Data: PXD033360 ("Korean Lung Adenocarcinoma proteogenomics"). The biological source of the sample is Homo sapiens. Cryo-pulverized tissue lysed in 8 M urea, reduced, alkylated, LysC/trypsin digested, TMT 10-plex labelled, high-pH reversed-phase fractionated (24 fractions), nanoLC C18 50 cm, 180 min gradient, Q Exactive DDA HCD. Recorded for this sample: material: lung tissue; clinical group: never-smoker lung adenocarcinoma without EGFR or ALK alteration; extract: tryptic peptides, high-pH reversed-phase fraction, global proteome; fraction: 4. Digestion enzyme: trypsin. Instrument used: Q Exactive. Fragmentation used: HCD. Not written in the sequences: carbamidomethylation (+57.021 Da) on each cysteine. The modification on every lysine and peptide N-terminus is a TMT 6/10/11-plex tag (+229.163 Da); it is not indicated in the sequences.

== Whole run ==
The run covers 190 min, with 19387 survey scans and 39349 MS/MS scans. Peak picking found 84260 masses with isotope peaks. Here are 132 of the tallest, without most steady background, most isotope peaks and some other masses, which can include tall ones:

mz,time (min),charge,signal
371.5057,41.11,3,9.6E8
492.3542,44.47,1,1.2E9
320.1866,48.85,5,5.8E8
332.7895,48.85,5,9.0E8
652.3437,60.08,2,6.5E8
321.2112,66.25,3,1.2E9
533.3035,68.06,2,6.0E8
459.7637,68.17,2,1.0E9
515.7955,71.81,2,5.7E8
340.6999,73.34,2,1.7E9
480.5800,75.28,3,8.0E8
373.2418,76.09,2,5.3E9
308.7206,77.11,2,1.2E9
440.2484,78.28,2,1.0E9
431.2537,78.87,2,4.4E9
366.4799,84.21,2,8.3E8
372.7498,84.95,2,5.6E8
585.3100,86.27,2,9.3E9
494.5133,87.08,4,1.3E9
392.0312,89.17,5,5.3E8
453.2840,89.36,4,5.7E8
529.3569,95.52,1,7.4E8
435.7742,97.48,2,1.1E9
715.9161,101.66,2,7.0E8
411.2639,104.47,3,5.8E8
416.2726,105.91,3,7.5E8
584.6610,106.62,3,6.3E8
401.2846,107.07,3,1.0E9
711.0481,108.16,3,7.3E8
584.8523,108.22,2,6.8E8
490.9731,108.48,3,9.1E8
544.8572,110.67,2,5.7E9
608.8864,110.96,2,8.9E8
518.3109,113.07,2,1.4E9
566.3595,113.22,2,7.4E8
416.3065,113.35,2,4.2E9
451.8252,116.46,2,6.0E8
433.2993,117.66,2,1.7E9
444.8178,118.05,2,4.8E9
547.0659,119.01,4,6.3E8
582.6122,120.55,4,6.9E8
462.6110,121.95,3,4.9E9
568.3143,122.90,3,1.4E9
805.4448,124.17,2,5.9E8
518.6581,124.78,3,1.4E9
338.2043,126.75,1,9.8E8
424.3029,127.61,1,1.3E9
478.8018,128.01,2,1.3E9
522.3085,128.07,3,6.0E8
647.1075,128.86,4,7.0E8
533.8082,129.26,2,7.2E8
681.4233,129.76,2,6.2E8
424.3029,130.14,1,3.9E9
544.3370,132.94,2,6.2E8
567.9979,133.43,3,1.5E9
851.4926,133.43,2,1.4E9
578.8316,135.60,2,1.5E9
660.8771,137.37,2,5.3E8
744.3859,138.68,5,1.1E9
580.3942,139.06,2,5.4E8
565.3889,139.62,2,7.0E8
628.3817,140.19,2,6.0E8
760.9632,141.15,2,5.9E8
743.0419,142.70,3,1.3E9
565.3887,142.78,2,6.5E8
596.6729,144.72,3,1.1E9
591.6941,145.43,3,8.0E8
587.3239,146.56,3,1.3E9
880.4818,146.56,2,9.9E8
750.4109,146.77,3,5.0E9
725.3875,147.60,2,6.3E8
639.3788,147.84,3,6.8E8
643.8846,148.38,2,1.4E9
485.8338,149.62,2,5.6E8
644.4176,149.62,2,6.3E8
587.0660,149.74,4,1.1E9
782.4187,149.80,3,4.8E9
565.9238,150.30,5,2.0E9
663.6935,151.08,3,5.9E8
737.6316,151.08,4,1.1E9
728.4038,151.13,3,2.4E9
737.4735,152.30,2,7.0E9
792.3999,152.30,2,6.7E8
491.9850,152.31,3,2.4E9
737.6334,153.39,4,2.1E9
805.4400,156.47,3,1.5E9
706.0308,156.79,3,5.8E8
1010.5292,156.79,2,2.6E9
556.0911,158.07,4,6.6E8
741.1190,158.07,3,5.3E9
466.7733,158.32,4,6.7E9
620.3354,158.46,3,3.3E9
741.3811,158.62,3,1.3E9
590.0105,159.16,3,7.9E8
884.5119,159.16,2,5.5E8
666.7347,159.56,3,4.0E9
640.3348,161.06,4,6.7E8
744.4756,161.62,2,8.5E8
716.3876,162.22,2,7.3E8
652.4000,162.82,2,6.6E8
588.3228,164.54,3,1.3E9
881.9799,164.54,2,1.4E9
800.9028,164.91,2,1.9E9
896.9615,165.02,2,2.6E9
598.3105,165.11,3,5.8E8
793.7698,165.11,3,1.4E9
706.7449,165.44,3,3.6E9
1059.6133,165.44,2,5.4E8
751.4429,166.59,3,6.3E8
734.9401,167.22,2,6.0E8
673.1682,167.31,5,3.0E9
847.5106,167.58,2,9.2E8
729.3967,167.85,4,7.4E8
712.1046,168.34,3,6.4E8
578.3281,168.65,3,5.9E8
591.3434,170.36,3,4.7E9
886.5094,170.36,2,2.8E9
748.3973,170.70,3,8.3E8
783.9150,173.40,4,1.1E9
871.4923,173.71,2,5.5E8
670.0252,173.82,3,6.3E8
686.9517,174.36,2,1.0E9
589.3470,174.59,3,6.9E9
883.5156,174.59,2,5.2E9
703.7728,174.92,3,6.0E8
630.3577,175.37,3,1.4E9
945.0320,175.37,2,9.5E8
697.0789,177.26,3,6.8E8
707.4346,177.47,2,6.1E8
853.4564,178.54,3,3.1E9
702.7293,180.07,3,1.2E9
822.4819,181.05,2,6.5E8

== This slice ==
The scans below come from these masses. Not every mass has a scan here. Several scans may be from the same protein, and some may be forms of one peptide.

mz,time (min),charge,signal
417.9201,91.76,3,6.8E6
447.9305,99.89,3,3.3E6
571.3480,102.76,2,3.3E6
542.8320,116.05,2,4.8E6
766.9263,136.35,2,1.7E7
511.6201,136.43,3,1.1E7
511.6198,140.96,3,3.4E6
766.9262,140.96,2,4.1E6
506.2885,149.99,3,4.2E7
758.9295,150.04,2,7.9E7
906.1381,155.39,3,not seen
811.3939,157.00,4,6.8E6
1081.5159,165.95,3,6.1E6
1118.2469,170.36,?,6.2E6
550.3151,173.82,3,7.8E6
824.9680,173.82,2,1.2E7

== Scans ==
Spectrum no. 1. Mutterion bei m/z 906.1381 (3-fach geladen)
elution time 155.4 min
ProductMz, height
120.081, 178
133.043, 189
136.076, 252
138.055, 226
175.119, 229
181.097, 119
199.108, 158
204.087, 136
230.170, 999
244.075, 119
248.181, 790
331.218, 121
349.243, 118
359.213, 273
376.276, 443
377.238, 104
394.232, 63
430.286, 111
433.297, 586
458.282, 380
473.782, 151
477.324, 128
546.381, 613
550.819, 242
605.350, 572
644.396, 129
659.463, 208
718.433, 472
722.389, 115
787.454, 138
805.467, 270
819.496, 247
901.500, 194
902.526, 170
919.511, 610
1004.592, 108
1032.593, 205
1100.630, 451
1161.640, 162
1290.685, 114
Possible identities:
1) EVFLSNLEETCPM(+15.99)TCILGK as its M+1 isotope 0.85
2) EVFLSNLEETCP(+15.99)MTCILGK as its M+1 isotope 0.05
The fragments leave the site open.
Source protein: Protein polybromo-1 (PBRM1, Q86U86)
Interpreted peaks, assuming the first: 376.276 y1 +K | 433.297 y2 +G | 546.381 y3 +L | 659.463 y4 +I | 819.496 y5 +C | 359.213 b1 +E | 458.282 b2 +V | 605.350 b3 +F | 718.433 b4 +L | 805.467 b5 +S | 919.511 b6 +N | 1032.593 b7 +L | 1161.640 b8 +E | 1290.685 b9 +E | 902.526 y6-H2O | 1100.630 y8-CH4SO | 787.454 b5-H2O | 901.500 b6-H2O | 331.218 a1 | 430.286 a2 | 1004.592 a7 | 120.081 Imm-F | 133.043 Imm-C(cam) | 230.170 intact tag

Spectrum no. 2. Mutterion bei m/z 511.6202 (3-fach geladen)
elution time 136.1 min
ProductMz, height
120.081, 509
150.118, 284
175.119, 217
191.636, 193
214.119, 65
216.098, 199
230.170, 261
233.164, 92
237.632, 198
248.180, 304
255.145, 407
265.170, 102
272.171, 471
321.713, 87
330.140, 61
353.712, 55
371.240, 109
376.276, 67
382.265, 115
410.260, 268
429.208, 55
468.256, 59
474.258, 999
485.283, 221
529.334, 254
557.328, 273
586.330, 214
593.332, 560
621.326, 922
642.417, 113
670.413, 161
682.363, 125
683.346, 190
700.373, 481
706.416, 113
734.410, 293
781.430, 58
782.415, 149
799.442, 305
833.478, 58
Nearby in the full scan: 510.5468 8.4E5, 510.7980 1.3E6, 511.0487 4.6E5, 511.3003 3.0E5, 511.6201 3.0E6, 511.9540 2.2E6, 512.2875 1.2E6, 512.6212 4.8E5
Possible identities:
1) PM(+15.99)FIVNTNVPR 0.99
Source protein: Macrophage migration inhibitory factor (MIF, P14174)
Interpreted peaks: 175.119 y1 +R | 272.171 y2 +P | 371.240 y3 +V | 485.283 y4 +N | 586.330 y5 +T | 700.373 y6 +N | 799.442 y7 +V | 474.258 b2 +PM(+15.99) | 621.326 b3 +F | 734.410 b4 +I | 833.478 b5 +V | 255.145 y2-NH3 | 468.256 y4-NH3 | 682.363 y6-H2O | 683.346 y6-NH3 | 781.430 y7-H2O | 782.415 y7-NH3 | 410.260 b2-CH4SO | 557.328 b3-CH4SO | 670.413 b4-CH4SO | 593.332 a3 | 706.416 a4 | 214.119 int. VN | 216.098 int. NT | 330.140 int. NTN | 429.208 int. VNTN | 120.081 Imm-F | 230.170 intact tag

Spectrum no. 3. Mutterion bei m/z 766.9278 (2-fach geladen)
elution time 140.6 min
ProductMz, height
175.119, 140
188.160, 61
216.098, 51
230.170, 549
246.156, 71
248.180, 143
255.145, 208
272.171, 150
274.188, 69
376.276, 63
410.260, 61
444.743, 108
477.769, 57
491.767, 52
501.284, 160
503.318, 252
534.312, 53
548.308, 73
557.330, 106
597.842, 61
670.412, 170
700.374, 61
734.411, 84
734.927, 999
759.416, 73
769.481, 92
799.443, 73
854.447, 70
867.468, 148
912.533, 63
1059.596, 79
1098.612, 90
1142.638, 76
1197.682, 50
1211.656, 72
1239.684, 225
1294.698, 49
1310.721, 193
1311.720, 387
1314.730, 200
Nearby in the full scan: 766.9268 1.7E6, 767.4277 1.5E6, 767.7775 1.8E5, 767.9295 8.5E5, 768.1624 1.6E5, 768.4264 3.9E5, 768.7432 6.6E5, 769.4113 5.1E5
The same neutral mass as scan 2, at another charge, but 4 min later. Recurring here: scan 2's b4, y1, y2, y6 and y7.
Possible identities:
1) PM(+15.99)FIVNTNVPR 0.90
Source protein: Macrophage migration inhibitory factor (MIF, P14174)
Interpreted peaks: 175.119 y1 +R | 272.171 y2 +P | 700.374 y6 | 799.443 y7 +V | 912.533 y8 +I | 1059.596 y9 +F | 734.411 b4 | 255.145 y2-NH3 | 1142.638 y10-CH4SO | 410.260 b2-CH4SO | 557.330 b3-CH4SO | 670.412 b4-CH4SO | 769.481 b5-CH4SO | 1098.612 b8-CH4SO | 1197.682 b9-CH4SO | 734.927 parent-CH4SO²⁺ | 230.170 intact tag

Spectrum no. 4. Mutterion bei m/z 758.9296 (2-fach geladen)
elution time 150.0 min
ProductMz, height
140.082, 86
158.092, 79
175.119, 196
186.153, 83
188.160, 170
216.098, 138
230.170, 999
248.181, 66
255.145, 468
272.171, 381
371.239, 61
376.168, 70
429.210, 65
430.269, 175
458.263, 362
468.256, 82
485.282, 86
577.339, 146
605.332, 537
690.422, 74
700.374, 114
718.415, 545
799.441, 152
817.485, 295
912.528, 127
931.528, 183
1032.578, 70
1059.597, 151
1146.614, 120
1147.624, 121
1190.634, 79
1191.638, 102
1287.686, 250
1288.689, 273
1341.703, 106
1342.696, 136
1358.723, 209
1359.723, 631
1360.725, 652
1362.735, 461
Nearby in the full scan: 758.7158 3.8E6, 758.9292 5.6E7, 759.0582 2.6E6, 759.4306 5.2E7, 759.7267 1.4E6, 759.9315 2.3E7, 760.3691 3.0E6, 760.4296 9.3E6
Against scan 2, this peptide measures about 15.99 Da lighter. Recurring here: scan 2's y1, y2, y3, y4, y6 and y7. Moved by the same mass: scan 2's b2 to 458.263, b3 to 605.332, b4 to 718.415, b5 to 817.485.
Possible identities:
1) PMFIVNTNVPR 0.99
Source protein: Macrophage migration inhibitory factor (MIF, P14174)
Interpreted peaks: 175.119 y1 +R | 272.171 y2 +P | 371.239 y3 +V | 485.282 y4 +N | 700.374 y6 +NT | 799.441 y7 +V | 912.528 y8 +I | 1059.597 y9 +F | 1190.634 y10 +M | 458.263 b2 +PM | 605.332 b3 +F | 718.415 b4 +I | 817.485 b5 +V | 931.528 b6 +N | 1032.578 b7 +T | 1146.614 b8 +N | 158.092 y1-NH3 | 255.145 y2-NH3 | 468.256 y4-NH3 | 430.269 a2 | 577.339 a3 | 690.422 a4 | 216.098 int. NT | 429.210 int. VNTN | 230.170 intact tag | 1147.624 b8 iso1 | 1191.638 y10 iso1

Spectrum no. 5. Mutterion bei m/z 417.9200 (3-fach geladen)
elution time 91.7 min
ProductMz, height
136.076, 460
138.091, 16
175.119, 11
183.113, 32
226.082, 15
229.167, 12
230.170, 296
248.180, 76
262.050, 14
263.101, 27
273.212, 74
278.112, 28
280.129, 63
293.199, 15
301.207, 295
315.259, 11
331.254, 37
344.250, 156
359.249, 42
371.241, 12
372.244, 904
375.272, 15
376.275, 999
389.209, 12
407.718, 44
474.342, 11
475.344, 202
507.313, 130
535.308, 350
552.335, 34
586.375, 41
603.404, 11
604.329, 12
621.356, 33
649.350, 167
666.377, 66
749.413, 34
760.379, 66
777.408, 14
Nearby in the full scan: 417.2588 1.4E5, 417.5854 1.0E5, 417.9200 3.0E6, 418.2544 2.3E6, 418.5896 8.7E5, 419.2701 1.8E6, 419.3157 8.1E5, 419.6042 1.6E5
Possible identities:
1) AAYNQVK 0.99
Source protein: Cytochrome b-c1 complex subunit 2, mitochondrial (UQCRC2, P22695)
Interpreted peaks: 376.275 y1 +K | 475.344 y2 +V | 603.404 y3 +Q | 301.207 b1 +A | 372.244 b2 +A | 535.308 b3 +Y | 649.350 b4 +N | 777.408 b5 +Q | 359.249 y1-NH3 | 586.375 y3-NH3 | 760.379 b5-NH3 | 273.212 a1 | 344.250 a2 | 507.313 a3 | 621.356 a4 | 749.413 a5 | 278.112 int. YN | 136.076 Imm-Y | 230.170 intact tag

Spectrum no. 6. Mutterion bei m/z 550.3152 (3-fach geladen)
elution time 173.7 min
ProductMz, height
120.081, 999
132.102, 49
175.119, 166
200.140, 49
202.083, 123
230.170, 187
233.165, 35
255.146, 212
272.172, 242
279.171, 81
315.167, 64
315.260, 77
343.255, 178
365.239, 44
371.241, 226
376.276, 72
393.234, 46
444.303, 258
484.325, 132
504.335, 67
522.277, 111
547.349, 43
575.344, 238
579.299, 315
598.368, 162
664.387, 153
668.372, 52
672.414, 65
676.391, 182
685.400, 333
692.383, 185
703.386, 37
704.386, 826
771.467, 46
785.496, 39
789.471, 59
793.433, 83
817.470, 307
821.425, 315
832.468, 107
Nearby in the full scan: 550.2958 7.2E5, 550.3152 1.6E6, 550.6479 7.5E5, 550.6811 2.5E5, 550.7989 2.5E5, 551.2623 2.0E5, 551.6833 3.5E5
Possible identities:
1) ITMELFSNIVPR 0.99
Source protein: E3 SUMO-protein ligase RanBP2 (RANBP2, P49792)
Interpreted peaks: 175.119 y1 +R | 272.172 y2 +P | 371.241 y3 +V | 484.325 y4 +I | 598.368 y5 +N | 685.400 y6 +S | 832.468 y7 +F | 343.255 b1 +I | 444.303 b2 +T | 575.344 b3 +M | 704.386 b4 +E | 817.470 b5 +L | 255.146 y2-NH3 | 668.372 y6-NH3 | 315.260 a1 | 547.349 a3 | 676.391 a4 | 789.471 a5 | 202.083 int. SN | 315.167 int. SNI | 120.081 Imm-F | 230.170 intact tag

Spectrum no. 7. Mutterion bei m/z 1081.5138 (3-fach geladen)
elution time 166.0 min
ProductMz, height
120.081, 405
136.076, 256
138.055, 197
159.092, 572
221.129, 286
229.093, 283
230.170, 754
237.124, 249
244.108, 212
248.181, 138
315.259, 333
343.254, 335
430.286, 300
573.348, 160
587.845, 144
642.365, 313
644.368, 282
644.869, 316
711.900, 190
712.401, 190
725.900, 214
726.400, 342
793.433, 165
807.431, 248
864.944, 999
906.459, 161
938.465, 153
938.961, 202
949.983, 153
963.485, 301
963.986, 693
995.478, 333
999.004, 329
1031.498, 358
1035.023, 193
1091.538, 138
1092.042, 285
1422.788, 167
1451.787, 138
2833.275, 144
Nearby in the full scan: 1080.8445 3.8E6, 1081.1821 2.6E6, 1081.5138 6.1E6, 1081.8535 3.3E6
Possible identities:
1) ISPDRVYINYYDM(+15.99)NAANVGWNNSTFA as its M+2 isotope 0.70
2) ISPDRVYINYYDM(+15.99)N(+0.98)AANVGWNNSTFA as its M+1 isotope 0.05
Deamidation and a 13C precursor both add about 1 Da.
Source protein: Macrophage migration inhibitory factor (MIF, P14174), if the peptide is right
Interpreted peaks, assuming the first: 237.124 y2 +FA | 343.254 b1 +I | 430.286 b2 +S | 642.365 b4 +PD | 644.368 b9²⁺ | 725.900 b10²⁺ +Y | 807.431 b11²⁺ +Y | 864.944 b12²⁺ +D | 938.465 b13²⁺ +M(+15.99) | 315.259 a1 | 229.093 int. NN | 244.108 int. GW | 120.081 Imm-F | 136.076 Imm-Y | 159.092 Imm-W | 230.170 intact tag | 644.869 b9²⁺ iso1 | 726.400 b10²⁺ iso1 | 938.961 b13²⁺ iso1

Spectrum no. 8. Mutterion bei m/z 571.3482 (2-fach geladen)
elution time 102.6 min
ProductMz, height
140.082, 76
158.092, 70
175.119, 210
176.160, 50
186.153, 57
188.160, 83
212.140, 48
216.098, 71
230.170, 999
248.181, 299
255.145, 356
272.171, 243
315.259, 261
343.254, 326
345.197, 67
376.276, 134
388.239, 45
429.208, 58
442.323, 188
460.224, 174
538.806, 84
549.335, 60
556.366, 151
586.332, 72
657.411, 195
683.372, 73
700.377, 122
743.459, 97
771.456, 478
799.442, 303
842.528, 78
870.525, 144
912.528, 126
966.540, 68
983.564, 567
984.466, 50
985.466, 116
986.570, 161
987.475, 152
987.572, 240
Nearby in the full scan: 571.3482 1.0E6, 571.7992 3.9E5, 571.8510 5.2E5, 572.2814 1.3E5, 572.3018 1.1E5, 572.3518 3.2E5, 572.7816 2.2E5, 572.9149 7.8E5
Relative to scan 4, the neutral mass is about 375.16 Da lighter. Shared peaks include scan 4's y1, y2, y6 and y7. Shifted by that mass: that scan's b4 to 343.254 (b1 here), b5 to 442.323 (b2 here), b6 to 556.366 (b3 here), b7 to 657.411 (b4 here), b8 to 771.456 (b5 here).
Possible identities:
1) IVNTNVPR 0.99
Source protein: Macrophage migration inhibitory factor (MIF, P14174)
Interpreted peaks: 175.119 y1 +R | 272.171 y2 +P | 586.332 y5 +TNV | 700.377 y6 +N | 799.442 y7 +V | 343.254 b1 +I | 442.323 b2 +V | 556.366 b3 +N | 657.411 b4 +T | 771.456 b5 +N | 870.525 b6 +V | 158.092 y1-NH3 | 255.145 y2-NH3 | 315.259 a1 | 743.459 a5 | 842.528 a6 | 216.098 int. NT | 429.208 int. VNTN | 230.170 intact tag

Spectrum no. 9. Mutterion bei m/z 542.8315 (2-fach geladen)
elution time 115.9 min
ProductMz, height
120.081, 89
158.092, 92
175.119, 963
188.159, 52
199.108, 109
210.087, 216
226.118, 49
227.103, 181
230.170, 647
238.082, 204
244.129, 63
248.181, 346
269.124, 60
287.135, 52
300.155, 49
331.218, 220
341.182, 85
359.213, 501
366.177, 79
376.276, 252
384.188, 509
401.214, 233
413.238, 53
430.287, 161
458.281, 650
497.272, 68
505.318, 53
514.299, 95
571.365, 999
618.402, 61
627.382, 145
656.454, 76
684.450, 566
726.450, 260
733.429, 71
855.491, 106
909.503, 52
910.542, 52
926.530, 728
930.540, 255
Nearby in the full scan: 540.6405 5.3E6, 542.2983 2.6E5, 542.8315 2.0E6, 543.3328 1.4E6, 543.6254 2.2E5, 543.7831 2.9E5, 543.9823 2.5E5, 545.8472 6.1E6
Possible identities:
1) EVILPER 0.85
2) EVIIPER 0.10
I/L variants: identical fragment masses.
Source protein: Beta-glucuronidase (GUSB, P08236) (or a close relative)
Interpreted peaks, assuming the first: 175.119 y1 +R | 401.214 y3 +PE | 514.299 y4 +L | 627.382 y5 +I | 726.450 y6 +V | 359.213 b1 +E | 458.281 b2 +V | 571.365 b3 +I | 684.450 b4 +L | 910.542 b6 +PE | 158.092 y1-NH3 | 287.135 y2-NH3 | 384.188 y3-NH3 | 497.272 y4-NH3 | 331.218 a1 | 430.287 a2 | 656.454 a4 | 199.108 int. PE-CO | 227.103 int. PE | 230.170 intact tag

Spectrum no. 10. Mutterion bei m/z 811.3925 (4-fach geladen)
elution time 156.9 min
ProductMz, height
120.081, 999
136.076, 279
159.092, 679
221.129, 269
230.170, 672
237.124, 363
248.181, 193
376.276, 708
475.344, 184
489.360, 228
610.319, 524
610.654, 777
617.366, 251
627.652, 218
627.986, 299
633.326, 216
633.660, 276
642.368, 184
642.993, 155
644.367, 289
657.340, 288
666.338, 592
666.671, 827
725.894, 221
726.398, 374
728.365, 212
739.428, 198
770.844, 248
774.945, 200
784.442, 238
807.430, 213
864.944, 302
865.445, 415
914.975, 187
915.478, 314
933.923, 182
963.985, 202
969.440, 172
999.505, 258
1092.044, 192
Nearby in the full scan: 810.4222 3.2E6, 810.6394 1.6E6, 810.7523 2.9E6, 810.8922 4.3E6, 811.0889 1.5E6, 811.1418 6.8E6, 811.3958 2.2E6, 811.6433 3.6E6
Possible identities:
1) ISPDRVYINYYDM(+15.99)NAANVGWNNSTFA as its M+2 isotope 0.50
Source protein: Macrophage migration inhibitory factor (MIF, P14174), if the peptide is right
Interpreted peaks: 237.124 y2 +FA | 642.368 b4 | 644.367 b9²⁺ | 725.894 b10²⁺ +Y | 807.430 b11²⁺ +Y | 864.944 b12²⁺ +D | 120.081 Imm-F | 136.076 Imm-Y | 159.092 Imm-W | 230.170 intact tag | 726.398 b10²⁺ iso1 | 865.445 b12²⁺ iso1

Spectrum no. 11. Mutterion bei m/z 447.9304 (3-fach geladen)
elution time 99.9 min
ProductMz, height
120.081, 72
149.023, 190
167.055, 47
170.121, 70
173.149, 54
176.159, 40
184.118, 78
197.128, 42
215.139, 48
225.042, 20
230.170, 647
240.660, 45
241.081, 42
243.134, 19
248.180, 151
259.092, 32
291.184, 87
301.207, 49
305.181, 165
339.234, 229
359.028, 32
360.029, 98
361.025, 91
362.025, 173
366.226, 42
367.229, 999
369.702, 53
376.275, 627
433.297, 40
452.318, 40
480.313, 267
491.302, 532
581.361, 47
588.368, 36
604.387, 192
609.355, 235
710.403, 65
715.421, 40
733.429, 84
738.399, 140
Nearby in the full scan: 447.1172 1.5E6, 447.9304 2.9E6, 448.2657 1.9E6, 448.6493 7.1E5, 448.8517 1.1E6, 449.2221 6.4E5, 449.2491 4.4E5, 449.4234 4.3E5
Possible identities:
1) HLEELDK 0.99
Source protein: Nuclear receptor corepressor 2 (NCOR2, Q9Y618)
Interpreted peaks: 376.275 y1 +K | 491.302 y2 +D | 604.387 y3 +L | 733.429 y4 +E | 367.229 b1 +H | 184.118 b1²⁺ | 480.313 b2 +L | 240.660 b2²⁺ | 609.355 b3 +E | 305.181 b3²⁺ | 738.399 b4 +E | 369.702 b4²⁺ | 715.421 y4-H2O | 339.234 a1 | 452.318 a2 | 581.361 a3 | 710.403 a4 | 215.139 int. LE-CO | 241.081 int. EE-H2O | 243.134 int. LE | 259.092 int. EE | 230.170 intact tag

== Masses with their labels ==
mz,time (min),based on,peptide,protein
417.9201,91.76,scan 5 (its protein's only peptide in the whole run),AAYNQVK,UQCRC2 (rests on one peptide)
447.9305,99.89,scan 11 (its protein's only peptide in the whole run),HLEELDK,NCOR2 (rests on one peptide)
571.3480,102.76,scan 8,IVNTNVPR,MIF
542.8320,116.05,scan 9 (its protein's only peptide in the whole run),EVILPER,GUSB (or a close relative) (rests on one peptide)
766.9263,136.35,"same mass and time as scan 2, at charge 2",PM(+15.99)FIVNTNVPR,MIF
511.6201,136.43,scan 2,PM(+15.99)FIVNTNVPR,MIF
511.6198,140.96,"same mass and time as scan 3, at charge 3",PM(+15.99)FIVNTNVPR,MIF
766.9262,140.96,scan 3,PM(+15.99)FIVNTNVPR,MIF
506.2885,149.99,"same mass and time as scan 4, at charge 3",PMFIVNTNVPR,MIF
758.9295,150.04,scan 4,PMFIVNTNVPR,MIF
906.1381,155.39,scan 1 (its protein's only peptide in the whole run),EVFLSNLEETCPM(+15.99)TCILGK as its M+1 isotope (site uncertain),PBRM1 (rests on one peptide)
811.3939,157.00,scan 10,ISPDRVYINYYDM(+15.99)NAANVGWNNSTFA as its M+2 isotope (only a guess),"MIF, if the peptide is right"
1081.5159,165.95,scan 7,ISPDRVYINYYDM(+15.99)NAANVGWNNSTFA as its M+2 isotope (uncertain),"MIF, if the peptide is right"
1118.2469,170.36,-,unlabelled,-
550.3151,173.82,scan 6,ITMELFSNIVPR,RANBP2
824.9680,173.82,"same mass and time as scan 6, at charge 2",ITMELFSNIVPR,RANBP2

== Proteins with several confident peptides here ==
- Scans 2, 3, 4 and 8: 2 peptides of Macrophage migration inhibitory factor (MIF, P14174). These scans cover residues 2-12 of its 115 residues. Scans 7 and 10 may belong here too.